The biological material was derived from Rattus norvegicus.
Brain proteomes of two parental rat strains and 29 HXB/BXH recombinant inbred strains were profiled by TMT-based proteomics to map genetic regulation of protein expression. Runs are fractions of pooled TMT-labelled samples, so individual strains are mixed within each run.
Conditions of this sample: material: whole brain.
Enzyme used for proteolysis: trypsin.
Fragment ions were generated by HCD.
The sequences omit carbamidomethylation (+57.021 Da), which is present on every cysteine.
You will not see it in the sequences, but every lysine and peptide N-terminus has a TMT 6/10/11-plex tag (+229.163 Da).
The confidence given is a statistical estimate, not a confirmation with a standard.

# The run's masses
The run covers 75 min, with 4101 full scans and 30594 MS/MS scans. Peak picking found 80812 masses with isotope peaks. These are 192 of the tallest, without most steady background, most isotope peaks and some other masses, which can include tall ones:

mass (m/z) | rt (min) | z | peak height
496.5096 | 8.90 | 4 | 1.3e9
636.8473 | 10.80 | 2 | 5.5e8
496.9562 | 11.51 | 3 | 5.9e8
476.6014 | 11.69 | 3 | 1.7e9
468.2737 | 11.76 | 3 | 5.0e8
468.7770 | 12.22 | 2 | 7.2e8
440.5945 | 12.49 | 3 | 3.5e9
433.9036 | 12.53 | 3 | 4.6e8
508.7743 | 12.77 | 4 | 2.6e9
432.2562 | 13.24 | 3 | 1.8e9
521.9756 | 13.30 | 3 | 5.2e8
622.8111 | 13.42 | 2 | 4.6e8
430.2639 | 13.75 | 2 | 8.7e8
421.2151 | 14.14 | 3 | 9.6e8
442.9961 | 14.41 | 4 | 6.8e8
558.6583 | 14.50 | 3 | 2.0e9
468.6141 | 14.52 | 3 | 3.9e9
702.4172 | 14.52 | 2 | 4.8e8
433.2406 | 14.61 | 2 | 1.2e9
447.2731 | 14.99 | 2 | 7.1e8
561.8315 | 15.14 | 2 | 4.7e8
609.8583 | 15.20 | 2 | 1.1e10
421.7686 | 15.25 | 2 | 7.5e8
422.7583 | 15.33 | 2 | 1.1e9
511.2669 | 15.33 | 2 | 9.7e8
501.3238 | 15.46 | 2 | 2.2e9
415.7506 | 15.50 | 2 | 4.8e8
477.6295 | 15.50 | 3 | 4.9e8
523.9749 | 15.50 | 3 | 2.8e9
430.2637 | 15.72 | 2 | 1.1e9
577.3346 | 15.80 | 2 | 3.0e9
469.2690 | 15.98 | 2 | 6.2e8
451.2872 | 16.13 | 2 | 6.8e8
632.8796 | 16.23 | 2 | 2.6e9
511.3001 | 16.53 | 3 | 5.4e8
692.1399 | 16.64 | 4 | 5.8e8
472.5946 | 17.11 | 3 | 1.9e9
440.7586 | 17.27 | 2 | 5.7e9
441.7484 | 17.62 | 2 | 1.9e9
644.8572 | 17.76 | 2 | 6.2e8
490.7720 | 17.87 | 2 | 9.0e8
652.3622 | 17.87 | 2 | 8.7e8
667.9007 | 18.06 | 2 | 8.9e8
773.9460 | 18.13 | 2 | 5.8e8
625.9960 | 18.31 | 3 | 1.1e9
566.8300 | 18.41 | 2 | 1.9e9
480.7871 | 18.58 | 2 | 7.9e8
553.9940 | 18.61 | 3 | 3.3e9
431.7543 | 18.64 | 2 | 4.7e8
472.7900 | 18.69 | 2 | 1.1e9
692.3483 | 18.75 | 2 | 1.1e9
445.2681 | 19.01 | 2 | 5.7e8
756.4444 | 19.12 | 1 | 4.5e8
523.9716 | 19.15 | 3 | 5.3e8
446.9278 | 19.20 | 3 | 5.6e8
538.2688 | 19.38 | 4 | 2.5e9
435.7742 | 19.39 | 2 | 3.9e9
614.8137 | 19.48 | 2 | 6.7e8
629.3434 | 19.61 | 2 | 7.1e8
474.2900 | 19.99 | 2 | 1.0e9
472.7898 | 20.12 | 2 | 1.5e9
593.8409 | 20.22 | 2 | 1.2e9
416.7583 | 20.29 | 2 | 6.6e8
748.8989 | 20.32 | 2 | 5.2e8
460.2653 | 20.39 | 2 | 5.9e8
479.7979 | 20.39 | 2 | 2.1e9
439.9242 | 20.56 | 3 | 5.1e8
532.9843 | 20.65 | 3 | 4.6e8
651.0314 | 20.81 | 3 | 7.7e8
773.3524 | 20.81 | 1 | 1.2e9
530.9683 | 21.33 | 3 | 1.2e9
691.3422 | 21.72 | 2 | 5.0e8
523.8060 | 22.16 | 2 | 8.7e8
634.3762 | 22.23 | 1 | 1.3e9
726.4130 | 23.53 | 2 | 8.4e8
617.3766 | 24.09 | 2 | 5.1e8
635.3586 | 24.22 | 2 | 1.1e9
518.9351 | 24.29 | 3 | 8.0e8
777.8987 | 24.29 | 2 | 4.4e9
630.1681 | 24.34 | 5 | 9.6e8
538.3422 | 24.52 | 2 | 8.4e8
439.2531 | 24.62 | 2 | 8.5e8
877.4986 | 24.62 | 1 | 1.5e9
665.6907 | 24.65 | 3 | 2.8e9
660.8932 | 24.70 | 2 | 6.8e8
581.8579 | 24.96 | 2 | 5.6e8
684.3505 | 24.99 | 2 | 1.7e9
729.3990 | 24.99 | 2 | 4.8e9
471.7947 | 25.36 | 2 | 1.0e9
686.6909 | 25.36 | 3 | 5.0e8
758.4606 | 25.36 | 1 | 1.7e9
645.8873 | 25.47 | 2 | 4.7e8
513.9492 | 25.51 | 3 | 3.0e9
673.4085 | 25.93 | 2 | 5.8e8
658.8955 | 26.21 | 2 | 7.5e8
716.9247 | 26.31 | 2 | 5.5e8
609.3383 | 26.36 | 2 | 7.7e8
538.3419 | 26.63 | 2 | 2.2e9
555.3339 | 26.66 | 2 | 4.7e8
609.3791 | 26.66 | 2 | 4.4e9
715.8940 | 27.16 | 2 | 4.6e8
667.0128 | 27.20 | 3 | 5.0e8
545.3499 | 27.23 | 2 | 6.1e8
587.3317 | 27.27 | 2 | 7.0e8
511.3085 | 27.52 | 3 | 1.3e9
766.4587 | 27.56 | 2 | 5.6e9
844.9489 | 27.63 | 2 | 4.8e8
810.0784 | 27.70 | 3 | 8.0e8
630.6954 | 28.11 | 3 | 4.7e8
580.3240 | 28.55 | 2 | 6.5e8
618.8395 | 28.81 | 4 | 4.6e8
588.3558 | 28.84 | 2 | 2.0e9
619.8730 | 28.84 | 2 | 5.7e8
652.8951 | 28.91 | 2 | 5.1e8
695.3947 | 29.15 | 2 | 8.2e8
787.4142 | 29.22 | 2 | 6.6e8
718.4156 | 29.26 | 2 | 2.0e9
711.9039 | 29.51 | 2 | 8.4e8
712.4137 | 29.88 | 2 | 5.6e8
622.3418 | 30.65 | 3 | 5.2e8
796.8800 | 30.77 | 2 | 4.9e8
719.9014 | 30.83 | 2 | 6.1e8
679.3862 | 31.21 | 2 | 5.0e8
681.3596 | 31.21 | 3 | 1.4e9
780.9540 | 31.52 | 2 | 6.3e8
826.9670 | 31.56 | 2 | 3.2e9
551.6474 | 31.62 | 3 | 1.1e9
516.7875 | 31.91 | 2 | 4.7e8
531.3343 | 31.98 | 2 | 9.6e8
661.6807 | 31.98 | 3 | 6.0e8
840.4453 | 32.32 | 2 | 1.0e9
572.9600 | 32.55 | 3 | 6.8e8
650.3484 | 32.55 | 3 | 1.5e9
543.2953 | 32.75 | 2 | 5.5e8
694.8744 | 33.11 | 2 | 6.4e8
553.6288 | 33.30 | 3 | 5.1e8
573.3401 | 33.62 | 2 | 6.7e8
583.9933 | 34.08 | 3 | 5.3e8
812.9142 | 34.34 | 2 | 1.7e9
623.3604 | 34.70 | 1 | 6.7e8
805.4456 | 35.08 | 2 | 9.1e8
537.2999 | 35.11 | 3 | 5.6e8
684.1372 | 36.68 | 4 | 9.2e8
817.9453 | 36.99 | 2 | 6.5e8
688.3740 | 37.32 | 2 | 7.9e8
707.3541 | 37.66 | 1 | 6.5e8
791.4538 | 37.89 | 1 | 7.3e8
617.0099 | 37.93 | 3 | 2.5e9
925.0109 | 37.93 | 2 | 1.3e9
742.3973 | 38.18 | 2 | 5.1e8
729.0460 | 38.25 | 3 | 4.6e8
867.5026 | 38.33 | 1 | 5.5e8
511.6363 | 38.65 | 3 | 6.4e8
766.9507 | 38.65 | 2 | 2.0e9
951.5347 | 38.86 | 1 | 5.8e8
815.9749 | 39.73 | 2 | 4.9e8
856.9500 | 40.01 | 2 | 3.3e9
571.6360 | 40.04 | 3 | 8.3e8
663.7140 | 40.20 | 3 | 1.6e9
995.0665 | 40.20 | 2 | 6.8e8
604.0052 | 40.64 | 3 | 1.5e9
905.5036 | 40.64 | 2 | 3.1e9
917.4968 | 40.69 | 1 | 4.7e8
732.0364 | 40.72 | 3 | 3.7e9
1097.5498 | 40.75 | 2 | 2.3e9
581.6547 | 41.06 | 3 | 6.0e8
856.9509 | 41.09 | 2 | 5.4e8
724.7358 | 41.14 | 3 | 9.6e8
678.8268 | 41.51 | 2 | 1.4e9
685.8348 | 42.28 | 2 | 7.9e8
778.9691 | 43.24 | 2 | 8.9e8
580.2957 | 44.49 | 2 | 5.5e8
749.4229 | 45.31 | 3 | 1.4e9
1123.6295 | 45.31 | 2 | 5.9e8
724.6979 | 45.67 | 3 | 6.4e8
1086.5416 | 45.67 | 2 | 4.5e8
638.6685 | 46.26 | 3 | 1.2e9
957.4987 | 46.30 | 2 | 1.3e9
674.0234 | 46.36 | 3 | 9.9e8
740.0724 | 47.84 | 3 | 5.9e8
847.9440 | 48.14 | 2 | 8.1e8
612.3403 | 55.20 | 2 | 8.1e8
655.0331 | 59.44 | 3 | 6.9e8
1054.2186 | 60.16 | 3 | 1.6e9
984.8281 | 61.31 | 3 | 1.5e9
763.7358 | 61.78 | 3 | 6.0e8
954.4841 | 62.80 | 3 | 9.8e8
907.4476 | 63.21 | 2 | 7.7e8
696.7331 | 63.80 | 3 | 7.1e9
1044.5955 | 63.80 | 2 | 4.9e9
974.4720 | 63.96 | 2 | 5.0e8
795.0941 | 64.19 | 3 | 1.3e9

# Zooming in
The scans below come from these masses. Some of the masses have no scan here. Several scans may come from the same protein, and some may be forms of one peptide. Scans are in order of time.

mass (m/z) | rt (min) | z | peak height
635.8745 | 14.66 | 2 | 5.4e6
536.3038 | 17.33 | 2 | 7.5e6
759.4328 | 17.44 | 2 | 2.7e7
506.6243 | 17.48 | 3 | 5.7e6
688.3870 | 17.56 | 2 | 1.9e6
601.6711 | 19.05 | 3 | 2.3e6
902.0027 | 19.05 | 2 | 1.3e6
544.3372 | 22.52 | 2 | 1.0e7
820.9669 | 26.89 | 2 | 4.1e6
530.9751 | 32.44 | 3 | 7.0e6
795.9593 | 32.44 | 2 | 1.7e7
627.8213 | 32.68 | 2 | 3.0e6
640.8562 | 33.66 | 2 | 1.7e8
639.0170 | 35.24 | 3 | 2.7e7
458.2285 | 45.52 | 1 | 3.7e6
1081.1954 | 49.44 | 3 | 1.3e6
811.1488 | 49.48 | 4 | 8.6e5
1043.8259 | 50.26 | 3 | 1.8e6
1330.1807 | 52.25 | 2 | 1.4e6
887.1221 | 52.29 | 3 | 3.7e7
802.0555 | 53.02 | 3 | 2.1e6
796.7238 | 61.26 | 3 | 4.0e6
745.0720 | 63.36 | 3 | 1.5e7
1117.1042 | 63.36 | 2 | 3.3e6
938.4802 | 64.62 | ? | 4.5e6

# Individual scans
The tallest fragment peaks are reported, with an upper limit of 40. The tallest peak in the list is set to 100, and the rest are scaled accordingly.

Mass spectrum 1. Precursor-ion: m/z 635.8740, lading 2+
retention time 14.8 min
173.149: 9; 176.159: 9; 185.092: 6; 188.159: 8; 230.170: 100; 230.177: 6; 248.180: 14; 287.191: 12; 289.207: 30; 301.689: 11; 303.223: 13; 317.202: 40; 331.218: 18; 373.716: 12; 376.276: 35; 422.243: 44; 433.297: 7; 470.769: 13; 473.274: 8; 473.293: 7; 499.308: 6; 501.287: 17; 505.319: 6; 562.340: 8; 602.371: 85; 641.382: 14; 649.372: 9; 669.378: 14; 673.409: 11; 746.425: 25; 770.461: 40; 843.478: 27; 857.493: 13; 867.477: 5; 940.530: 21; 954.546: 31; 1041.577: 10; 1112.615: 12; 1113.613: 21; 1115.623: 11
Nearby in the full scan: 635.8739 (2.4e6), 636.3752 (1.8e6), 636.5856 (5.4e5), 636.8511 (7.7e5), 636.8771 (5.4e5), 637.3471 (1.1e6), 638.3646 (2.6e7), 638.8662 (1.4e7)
Matches:
  SPSPAPEK, 0.99
Matched peaks: 230.170 = whole tag; 602.371 = y3; 770.461 = y5; 317.202 = b1; 376.276 = y1; 954.546 = y7; 289.207 = a1; 501.287 = b3; 641.382 = a5; 669.378 = b5; 857.493 = y6; 673.409 = y4; 473.293 = a3; 185.092 = internal-PS; 505.319 = y2

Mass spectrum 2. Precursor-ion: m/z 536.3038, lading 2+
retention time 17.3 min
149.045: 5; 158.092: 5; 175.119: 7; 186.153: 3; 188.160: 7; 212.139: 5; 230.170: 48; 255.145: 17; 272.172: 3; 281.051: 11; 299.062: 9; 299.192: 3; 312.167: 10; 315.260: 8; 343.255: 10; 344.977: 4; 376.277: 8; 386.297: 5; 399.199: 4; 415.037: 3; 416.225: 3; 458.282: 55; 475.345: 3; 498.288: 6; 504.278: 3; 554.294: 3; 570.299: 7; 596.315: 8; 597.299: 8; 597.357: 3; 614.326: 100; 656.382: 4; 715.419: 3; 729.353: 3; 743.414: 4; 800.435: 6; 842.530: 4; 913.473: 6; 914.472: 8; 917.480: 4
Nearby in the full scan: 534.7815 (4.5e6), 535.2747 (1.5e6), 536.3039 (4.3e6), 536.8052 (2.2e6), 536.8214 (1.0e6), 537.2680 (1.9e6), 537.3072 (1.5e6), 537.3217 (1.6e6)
Matches:
  LDPTSGPR, 0.99
Matched peaks: 614.326 = y6; 458.282 = b2; 230.170 = whole tag; 255.145 = y2-NH3; 343.255 = b1; 312.167 = y3-NH3; 315.260 = a1; 596.315 = y6-H2O; 597.299 = y6-NH3; 175.119 = y1; 800.435 = b6; 158.092 = y1-NH3; 399.199 = y4-NH3; 656.382 = b4; 743.414 = b5; 416.225 = y4; 272.172 = y2; 715.419 = a5; 729.353 = y7

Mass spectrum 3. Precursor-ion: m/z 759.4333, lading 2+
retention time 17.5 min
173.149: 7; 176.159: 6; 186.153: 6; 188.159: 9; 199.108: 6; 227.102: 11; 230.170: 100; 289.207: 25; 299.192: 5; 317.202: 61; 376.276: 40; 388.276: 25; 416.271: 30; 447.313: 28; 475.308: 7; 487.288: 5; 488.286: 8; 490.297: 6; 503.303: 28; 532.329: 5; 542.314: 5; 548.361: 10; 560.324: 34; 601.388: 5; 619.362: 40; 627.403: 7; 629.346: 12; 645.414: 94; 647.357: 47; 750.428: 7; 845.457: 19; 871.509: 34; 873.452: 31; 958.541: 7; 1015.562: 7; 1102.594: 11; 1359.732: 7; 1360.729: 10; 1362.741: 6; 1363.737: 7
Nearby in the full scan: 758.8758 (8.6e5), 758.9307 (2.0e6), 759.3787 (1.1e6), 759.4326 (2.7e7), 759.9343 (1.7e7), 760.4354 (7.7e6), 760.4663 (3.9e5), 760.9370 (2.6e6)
Matches:
  SVSGSPEPTAK, 0.99
Matched peaks: 230.170 = whole tag; 645.414 = y4; 317.202 = b1; 647.357 = b5; 376.276 = y1; 619.362 = a5; 871.509 = y6; 560.324 = b4; 873.452 = b7; 416.271 = b2; 447.313 = y2; 503.303 = b3; 289.207 = a1; 388.276 = a2; 845.457 = a7; 629.346 = b5-H2O; 227.102 = internal-PE; 1102.594 = y9; 548.361 = y3; 1015.562 = y8; 958.541 = y7; 475.308 = a3; 750.428 = precursor-H2O^2; 627.403 = y4-H2O; 199.108 = internal-PT; 542.314 = b4-H2O; 532.329 = a4

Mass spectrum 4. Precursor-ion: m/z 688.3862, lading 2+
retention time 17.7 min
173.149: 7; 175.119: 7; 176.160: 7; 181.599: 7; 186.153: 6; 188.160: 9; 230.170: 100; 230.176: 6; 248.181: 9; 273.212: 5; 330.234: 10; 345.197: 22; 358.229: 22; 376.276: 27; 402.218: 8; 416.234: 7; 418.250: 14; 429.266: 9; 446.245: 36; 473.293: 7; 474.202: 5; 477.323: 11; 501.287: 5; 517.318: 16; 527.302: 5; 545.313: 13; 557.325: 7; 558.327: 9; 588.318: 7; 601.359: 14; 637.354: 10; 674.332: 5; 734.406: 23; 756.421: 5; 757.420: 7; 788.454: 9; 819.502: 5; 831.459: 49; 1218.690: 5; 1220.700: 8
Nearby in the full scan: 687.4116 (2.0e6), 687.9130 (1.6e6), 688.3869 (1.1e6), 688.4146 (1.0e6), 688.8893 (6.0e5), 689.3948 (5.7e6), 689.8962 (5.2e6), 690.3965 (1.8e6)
Matches:
  DTVPPCTK, 0.98
Matched peaks: 230.170 = whole tag; 831.459 = y5; 446.245 = b2; 376.276 = y1; 734.406 = y4; 345.197 = b1; 517.318 = a3; 418.250 = a2; 545.313 = b3; 477.323 = y2; 637.354 = y3; 416.234 = y5^2; 527.302 = b3-H2O

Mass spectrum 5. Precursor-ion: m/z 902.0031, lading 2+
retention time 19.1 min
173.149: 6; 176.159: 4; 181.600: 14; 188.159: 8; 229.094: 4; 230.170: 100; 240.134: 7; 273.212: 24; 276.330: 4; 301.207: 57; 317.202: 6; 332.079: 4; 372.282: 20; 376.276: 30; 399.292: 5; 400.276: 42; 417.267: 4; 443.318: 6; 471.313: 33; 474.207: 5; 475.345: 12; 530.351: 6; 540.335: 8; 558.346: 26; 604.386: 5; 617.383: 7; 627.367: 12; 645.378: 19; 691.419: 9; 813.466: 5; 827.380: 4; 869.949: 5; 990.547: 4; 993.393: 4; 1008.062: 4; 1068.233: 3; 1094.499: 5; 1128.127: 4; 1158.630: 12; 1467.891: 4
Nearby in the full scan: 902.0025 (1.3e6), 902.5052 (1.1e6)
Matches:
  AVASSPAANNSEVK, 0.99
Matched peaks: 230.170 = whole tag; 301.207 = b1; 400.276 = b2; 471.313 = b3; 376.276 = y1; 558.346 = b4; 273.212 = a1; 372.282 = a2; 645.378 = b5; 627.367 = b5-H2O; 475.345 = y2; 1158.630 = y9; 691.419 = y4; 540.335 = b4-H2O; 617.383 = a5; 240.134 = internal-PAA; 443.318 = a3; 530.351 = a4; 604.386 = y3; 813.466 = b7; 229.094 = internal-NN; 990.547 = y7

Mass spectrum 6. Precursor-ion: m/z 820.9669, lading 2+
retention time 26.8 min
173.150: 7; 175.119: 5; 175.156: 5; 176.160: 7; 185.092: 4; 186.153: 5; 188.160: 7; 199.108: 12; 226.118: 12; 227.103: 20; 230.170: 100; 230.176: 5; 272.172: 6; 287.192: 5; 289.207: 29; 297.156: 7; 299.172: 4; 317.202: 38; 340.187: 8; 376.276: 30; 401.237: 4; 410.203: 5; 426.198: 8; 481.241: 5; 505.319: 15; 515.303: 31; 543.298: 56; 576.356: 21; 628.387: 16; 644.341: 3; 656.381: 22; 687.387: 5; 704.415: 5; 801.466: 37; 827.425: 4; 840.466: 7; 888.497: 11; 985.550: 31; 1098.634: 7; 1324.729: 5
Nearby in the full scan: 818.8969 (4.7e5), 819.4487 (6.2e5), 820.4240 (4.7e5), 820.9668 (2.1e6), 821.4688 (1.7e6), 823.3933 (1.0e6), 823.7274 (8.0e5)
Matches:
  SPELPSPQAEK, 0.99
Matched peaks: 230.170 = whole tag; 543.298 = b3; 317.202 = b1; 801.466 = y5; 985.550 = y7; 515.303 = a3; 376.276 = y1; 289.207 = a1; 656.381 = b4; 576.356 = y3; 227.103 = internal-PE; 628.387 = a4; 505.319 = y2; 226.118 = internal-PQ; 199.108 = internal-PE-CO; 888.497 = y6; 426.198 = internal-PQAE; 340.187 = internal-PEL; 297.156 = internal-PQA; 1098.634 = y8; 840.466 = b6; 481.241 = internal-PSPQA; 1324.729 = y10; 704.415 = y4; 410.203 = internal-PSPQ; 687.387 = y4-NH3; 185.092 = internal-PS; 401.237 = y5^2

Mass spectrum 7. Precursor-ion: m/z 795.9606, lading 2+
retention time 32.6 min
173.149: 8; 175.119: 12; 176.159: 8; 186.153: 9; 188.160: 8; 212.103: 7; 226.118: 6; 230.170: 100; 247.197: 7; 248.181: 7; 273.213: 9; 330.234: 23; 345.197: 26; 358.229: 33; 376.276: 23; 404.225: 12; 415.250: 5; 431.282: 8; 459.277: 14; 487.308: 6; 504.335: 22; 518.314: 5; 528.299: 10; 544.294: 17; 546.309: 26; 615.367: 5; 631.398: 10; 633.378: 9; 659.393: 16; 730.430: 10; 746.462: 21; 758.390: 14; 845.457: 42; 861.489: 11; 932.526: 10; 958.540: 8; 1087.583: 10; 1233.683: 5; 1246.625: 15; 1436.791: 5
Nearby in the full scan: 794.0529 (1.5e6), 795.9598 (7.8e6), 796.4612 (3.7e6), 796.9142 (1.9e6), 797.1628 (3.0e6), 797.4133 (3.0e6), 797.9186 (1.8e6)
Matches:
  QTSLADLEQK, 0.99
Matched peaks: 230.170 = whole tag; 845.457 = b6; 358.229 = b1; 546.309 = b3; 376.276 = y1; 330.234 = a1; 504.335 = y2; 746.462 = y4; 659.393 = b4; 459.277 = b2; 861.489 = y5; 1087.583 = b8; 631.398 = a4; 528.299 = b3-H2O; 730.430 = b5; 932.526 = y6; 633.378 = y3; 958.540 = b7; 431.282 = a2; 487.308 = y2-NH3; 615.367 = y3-H2O; 1233.683 = y9; 518.314 = a3

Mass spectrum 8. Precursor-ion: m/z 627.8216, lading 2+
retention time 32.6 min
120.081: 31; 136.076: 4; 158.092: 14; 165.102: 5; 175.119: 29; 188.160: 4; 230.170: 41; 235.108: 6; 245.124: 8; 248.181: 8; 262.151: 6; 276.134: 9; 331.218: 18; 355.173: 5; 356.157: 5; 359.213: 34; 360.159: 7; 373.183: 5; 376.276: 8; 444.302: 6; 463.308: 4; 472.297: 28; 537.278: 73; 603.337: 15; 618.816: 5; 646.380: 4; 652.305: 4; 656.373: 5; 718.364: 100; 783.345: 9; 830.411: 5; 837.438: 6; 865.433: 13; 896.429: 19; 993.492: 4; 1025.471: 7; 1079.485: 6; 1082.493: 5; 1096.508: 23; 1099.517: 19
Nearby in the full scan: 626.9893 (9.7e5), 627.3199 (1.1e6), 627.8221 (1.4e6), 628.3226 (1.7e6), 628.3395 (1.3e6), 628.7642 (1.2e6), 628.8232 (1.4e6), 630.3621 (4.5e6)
Matches:
  ELMDFQSR, 0.99
Matched peaks: 718.364 = b4; 537.278 = y4; 230.170 = whole tag; 359.213 = b1; 120.081 = imm F; 175.119 = y1; 472.297 = b2; 896.429 = y7; 331.218 = a1; 603.337 = b3; 158.092 = y1-NH3; 865.433 = b5; 783.345 = y6; 276.134 = internal-FQ; 245.124 = y2-NH3; 360.159 = internal-LMD; 262.151 = y2; 444.302 = a2; 837.438 = a5; 373.183 = y3-NH3; 618.816 = precursor-H2O^2; 652.305 = y5; 993.492 = b6

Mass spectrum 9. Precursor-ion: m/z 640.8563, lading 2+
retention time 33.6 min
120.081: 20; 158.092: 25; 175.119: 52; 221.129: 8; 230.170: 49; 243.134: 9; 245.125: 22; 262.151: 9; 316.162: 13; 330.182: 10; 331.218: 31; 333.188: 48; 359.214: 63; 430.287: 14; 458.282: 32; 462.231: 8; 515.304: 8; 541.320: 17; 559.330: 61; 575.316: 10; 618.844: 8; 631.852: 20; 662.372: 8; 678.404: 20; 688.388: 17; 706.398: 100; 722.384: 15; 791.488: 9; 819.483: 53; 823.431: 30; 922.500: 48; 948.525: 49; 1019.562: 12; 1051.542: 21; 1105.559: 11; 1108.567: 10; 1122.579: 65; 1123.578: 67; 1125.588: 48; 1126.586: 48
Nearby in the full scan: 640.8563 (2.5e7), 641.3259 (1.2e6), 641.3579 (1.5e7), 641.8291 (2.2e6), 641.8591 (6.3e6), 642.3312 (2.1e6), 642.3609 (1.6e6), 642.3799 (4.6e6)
Matches:
  EVTFLEASR, 0.99
Matched peaks: 706.398 = b4; 359.214 = b1; 559.330 = b3; 819.483 = b5; 175.119 = y1; 948.525 = b6; 230.170 = whole tag; 333.188 = y3; 922.500 = y8; 458.282 = b2; 331.218 = a1; 823.431 = y7; 158.092 = y1-NH3; 245.125 = y2-NH3; 120.081 = imm F; 631.852 = precursor-H2O^2; 678.404 = a4; 688.388 = b4-H2O; 541.320 = b3-H2O; 722.384 = y6; 430.287 = a2; 316.162 = y3-NH3; 1019.562 = b7; 575.316 = y5; 262.151 = y2; 243.134 = internal-LE; 791.488 = a5; 462.231 = y4

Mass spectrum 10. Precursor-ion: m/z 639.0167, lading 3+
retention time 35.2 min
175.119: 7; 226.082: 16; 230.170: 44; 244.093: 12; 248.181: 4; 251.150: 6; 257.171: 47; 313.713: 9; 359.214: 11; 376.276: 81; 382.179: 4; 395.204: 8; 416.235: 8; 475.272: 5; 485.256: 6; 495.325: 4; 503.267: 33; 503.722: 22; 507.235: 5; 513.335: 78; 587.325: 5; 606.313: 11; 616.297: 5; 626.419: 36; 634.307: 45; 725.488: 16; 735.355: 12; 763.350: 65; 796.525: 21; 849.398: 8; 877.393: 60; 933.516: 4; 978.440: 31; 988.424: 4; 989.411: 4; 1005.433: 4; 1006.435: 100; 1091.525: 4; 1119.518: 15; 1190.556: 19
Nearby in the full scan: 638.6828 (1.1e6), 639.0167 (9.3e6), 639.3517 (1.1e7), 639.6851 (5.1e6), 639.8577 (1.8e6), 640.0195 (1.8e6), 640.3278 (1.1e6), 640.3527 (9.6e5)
Matches:
  EGSMENEIAVLHK, 0.99
Matched peaks: 1006.435 = b7; 376.276 = y1; 513.335 = y2; 763.350 = b5; 877.393 = b6; 257.171 = y2^2; 634.307 = b4; 230.170 = whole tag; 626.419 = y3; 503.267 = b3; 978.440 = a7; 796.525 = y5; 1190.556 = b9; 226.082 = internal-EN-H2O; 725.488 = y4; 1119.518 = b8; 735.355 = a5; 244.093 = internal-EN; 606.313 = a4; 359.214 = b1; 313.713 = y3^2; 416.235 = b2; 849.398 = a6; 251.150 = internal-LH; 485.256 = b3-H2O; 475.272 = a3; 616.297 = b4-H2O; 989.411 = b7-NH3; 1091.525 = a8; 495.325 = y2-H2O; 988.424 = b7-H2O

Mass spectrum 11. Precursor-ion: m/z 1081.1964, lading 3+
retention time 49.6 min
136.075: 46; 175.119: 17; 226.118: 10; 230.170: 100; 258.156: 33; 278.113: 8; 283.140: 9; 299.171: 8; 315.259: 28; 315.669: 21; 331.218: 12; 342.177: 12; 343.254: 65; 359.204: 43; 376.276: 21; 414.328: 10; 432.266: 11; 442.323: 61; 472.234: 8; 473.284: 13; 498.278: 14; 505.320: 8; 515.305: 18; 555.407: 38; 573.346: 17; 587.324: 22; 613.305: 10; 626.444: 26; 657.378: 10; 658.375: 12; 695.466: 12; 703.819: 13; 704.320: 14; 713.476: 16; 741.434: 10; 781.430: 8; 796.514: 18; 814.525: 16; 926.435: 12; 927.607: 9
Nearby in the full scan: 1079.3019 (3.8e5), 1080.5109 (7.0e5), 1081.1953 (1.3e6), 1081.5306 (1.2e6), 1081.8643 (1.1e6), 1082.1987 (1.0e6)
Matches:
  LVIASTLYEDGTLDDGEYNPTDDRPSR, 0.99
Matched peaks: 230.170 = whole tag; 343.254 = b1; 442.323 = b2; 136.075 = imm Y; 359.204 = y3; 555.407 = b3; 258.156 = y4^2; 315.259 = a1; 626.444 = b4; 315.669 = y5^2; 796.514 = b6-H2O; 515.305 = y4; 175.119 = y1; 713.476 = b5; 814.525 = b6; 498.278 = y4-NH3; 704.320 = y12^2+i; 703.819 = y12^2; 695.466 = b5-H2O; 342.177 = y3-NH3; 926.435 = y8-NH3; 613.305 = y5-NH3; 414.328 = a2; 927.607 = b7; 472.234 = y8^2; 278.113 = internal-YN

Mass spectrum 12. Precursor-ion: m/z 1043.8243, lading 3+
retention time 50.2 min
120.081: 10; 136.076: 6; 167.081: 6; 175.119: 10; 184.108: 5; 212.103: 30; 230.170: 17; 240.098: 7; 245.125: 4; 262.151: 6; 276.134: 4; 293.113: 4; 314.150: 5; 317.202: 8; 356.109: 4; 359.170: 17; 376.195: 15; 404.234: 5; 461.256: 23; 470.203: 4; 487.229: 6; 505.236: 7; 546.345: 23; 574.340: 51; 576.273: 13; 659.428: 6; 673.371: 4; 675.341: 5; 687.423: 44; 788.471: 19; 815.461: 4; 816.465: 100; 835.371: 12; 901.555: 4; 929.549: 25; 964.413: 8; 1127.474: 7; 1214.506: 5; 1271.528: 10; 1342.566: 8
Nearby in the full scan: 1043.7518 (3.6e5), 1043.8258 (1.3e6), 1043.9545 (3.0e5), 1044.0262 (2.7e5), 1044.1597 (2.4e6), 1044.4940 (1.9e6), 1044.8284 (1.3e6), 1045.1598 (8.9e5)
Matches:
  SSGILEIPNFQQEDAGSYECVAENSR, 0.99
Matched peaks: 816.465 = b6; 574.340 = b4; 687.423 = b5; 212.103 = internal-PN; 929.549 = b7; 546.345 = a4; 461.256 = b3; 788.471 = a6; 230.170 = whole tag; 359.170 = y3-NH3; 376.195 = y3; 576.273 = y5; 835.371 = y7; 1271.528 = y11; 175.119 = y1; 120.081 = imm F; 964.413 = y8; 317.202 = b1; 1342.566 = y12; 505.236 = y4; 1127.474 = y9; 136.076 = imm Y; 487.229 = y4-H2O; 262.151 = y2; 659.428 = a5; 184.108 = internal-PN-CO; 1214.506 = y10; 404.234 = b2; 675.341 = y6; 901.555 = a7; 293.113 = internal-YE; 245.125 = y2-NH3; 276.134 = internal-FQ

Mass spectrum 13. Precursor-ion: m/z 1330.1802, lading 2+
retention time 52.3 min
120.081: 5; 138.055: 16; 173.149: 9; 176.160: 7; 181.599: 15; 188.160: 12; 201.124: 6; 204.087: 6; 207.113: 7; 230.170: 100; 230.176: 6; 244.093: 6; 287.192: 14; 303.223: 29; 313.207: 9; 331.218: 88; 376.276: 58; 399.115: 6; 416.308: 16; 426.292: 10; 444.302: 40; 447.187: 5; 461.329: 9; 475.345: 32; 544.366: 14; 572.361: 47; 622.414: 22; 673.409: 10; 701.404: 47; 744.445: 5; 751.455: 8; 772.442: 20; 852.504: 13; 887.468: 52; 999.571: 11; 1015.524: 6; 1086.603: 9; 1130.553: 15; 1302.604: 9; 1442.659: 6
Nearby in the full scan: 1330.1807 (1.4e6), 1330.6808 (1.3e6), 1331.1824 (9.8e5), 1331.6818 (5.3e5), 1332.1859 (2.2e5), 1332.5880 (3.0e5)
Matches:
  TIQEADQDGDSAISFTEFVK, 0.99
Matched peaks: 230.170 = whole tag; 331.218 = b1; 376.276 = y1; 887.468 = b6; 572.361 = b3; 701.404 = b4; 444.302 = b2; 475.345 = y2; 303.223 = a1; 622.414 = y3; 772.442 = b5; 416.308 = a2; 1130.553 = b8; 544.366 = a3; 852.504 = y5; 999.571 = y6; 426.292 = b2-H2O; 673.409 = a4; 1086.603 = y7; 1302.604 = b10; 751.455 = y4; 1015.524 = b7; 1442.659 = b12-H2O; 201.124 = internal-IS; 244.093 = internal-DQ; 120.081 = imm F; 744.445 = a5

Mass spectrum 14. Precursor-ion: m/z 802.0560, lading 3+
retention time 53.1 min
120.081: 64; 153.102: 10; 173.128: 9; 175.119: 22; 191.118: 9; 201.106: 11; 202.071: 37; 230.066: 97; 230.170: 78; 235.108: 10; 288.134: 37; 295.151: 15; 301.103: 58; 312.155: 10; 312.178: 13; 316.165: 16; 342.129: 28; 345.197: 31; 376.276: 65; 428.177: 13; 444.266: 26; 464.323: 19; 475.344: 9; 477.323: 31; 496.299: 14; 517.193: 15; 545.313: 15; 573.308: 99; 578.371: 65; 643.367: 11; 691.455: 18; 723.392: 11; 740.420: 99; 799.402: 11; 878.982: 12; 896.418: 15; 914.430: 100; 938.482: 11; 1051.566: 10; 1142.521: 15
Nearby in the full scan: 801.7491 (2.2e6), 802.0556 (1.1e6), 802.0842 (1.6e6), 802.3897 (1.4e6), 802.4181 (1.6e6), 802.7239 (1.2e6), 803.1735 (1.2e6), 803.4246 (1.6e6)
Matches:
  DVEPEDPMFLM(ox)DPFAIHR, 0.90
  DVEPEDPM(ox)FLMDPFAIHR, 0.05
Same sequence; the site is what is uncertain.
Matched peaks (first sequence): 914.430 = b6; 740.420 = y6; 573.308 = b3; 230.170 = whole tag; 120.081 = imm F; 345.197 = b1; 342.129 = internal-PED; 444.266 = b2; 175.119 = y1; 316.165 = internal-PFA; 545.313 = a3; 295.151 = y2-NH3; 896.418 = b6-H2O; 1142.521 = b8; 496.299 = y4; 312.178 = y2; 723.392 = y6-NH3; 938.482 = y8-CH4SO; 643.367 = y5; 799.402 = b5; 1051.566 = y9-CH4SO

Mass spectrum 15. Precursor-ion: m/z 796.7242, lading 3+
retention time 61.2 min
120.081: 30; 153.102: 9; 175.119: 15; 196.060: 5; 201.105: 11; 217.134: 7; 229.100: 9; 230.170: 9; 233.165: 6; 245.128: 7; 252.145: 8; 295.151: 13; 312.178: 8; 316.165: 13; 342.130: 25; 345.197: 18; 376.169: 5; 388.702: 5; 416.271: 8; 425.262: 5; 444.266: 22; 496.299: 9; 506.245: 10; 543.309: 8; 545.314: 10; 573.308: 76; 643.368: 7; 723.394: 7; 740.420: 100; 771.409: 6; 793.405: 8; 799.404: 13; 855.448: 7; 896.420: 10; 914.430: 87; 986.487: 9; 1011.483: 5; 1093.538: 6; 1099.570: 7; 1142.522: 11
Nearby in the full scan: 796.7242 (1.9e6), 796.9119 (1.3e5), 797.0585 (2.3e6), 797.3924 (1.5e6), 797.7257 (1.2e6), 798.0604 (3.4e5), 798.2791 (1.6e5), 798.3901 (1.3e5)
Compared with scan 14, the neutral mass is about 16.00 Da lighter. The peaks in common include that scan's b5, b6, b8, y1, y2, y4, y5 and y6.
Matches:
  DVEPEDPMFLMDPFAIHR, 0.99
Matched peaks: 740.420 = y6; 914.430 = b6; 573.308 = b3; 120.081 = imm F; 342.130 = internal-PED; 444.266 = b2; 345.197 = b1; 175.119 = y1; 316.165 = internal-PFA; 799.404 = b5; 295.151 = y2-NH3; 201.105 = internal-PM-CO; 1142.522 = b8; 545.314 = a3; 896.420 = b6-H2O; 230.170 = whole tag; 986.487 = y8; 229.100 = internal-PM; 496.299 = y4; 312.178 = y2; 416.271 = a2; 217.134 = internal-PF-CO; 723.394 = y6-NH3; 245.128 = internal-PF; 1099.570 = y9; 855.448 = y7; 643.368 = y5; 771.409 = a5; 1011.483 = b7; 425.262 = y3; 376.169 = internal-PMF

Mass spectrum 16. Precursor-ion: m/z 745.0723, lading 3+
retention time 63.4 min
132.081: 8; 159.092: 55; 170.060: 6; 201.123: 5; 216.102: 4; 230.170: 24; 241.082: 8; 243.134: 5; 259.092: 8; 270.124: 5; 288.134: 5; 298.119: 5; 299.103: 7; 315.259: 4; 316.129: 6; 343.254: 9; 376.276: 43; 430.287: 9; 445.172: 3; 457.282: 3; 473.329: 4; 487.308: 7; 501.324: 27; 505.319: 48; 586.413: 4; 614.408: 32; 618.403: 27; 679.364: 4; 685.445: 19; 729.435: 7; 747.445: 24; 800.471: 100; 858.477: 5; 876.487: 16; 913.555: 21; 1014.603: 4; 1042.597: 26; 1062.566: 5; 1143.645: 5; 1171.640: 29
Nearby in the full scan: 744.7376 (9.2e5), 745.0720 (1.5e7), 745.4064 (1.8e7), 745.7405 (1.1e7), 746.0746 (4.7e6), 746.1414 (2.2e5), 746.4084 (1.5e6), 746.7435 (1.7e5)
Matches:
  LSALADLEEWEELEK, 0.99
Matched peaks: 800.471 = b6; 159.092 = imm W; 505.319 = y2; 376.276 = y1; 614.408 = b4; 1171.640 = b9; 618.403 = y3; 501.324 = b3; 1042.597 = b8; 747.445 = y4; 230.170 = whole tag; 913.555 = b7; 685.445 = b5; 876.487 = y5; 430.287 = b2; 343.254 = b1; 259.092 = internal-EE; 241.082 = internal-EE-H2O; 487.308 = y2-H2O; 729.435 = y4-H2O; 316.129 = internal-EW; 1062.566 = y6; 858.477 = y5-H2O; 243.134 = internal-LE; 288.134 = internal-EW-CO; 298.119 = internal-EW-H2O; 1143.645 = a9; 473.329 = a3; 315.259 = a1; 586.413 = a4; 1014.603 = a8; 445.172 = internal-EEW

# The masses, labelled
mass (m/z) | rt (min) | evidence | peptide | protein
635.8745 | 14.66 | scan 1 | SPSPAPEK | Srrm1
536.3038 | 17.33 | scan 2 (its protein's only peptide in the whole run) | LDPTSGPR | a variant or close relative of Kmt2d (rests on one peptide)
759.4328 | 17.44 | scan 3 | SVSGSPEPTAK | Srrm1
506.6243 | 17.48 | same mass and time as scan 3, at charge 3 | SVSGSPEPTAK | Srrm1
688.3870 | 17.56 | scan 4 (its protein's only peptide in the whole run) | DTVPPCTK | Arhgef28 (rests on one peptide)
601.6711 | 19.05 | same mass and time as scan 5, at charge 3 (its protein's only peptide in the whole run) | AVASSPAANNSEVK | Camsap3 (rests on one peptide)
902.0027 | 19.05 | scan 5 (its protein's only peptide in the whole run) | AVASSPAANNSEVK | Camsap3 (rests on one peptide)
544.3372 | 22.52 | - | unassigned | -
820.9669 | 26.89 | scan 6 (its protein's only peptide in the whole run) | SPELPSPQAEK | Clpb (rests on one peptide)
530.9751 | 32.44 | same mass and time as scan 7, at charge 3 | QTSLADLEQK | Bsn
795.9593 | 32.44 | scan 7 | QTSLADLEQK | Bsn
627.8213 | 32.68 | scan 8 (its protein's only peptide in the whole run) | ELMDFQSR | Snx32 (rests on one peptide)
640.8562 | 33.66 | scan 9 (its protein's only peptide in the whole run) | EVTFLEASR | Rab4a (or a close relative) (rests on one peptide)
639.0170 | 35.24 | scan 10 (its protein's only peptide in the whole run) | EGSMENEIAVLHK | Camk1 (rests on one peptide)
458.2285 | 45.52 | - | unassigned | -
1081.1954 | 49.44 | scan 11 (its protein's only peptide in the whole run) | LVIASTLYEDGTLDDGEYNPTDDRPSR | Polr2h (rests on one peptide)
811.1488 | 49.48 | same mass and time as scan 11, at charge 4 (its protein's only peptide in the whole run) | LVIASTLYEDGTLDDGEYNPTDDRPSR | Polr2h (rests on one peptide)
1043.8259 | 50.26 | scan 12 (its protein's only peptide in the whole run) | SSGILEIPNFQQEDAGSYECVAENSR | Cntn4 (rests on one peptide)
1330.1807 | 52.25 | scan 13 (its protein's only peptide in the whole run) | TIQEADQDGDSAISFTEFVK | Chp1 (rests on one peptide)
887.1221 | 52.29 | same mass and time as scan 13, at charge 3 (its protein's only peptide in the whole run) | TIQEADQDGDSAISFTEFVK | Chp1 (rests on one peptide)
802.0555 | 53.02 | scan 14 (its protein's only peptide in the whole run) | DVEPEDPMFLM(ox)DPFAIHR (site uncertain) | Mlf2 (rests on one peptide)
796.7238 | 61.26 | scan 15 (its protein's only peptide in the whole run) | DVEPEDPMFLMDPFAIHR | Mlf2 (rests on one peptide)
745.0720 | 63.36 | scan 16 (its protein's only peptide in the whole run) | LSALADLEEWEELEK | Vps16 (rests on one peptide)
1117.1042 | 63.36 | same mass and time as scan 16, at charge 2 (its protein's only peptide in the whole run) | LSALADLEEWEELEK | Vps16 (rests on one peptide)
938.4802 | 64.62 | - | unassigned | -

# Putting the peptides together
- Scans 1 and 3: 2 peptides of Serine and arginine repetitive matrix 1 (Srrm1, F7FND9). These scans cover residues 209-216 and 769-779 of its 922 residues.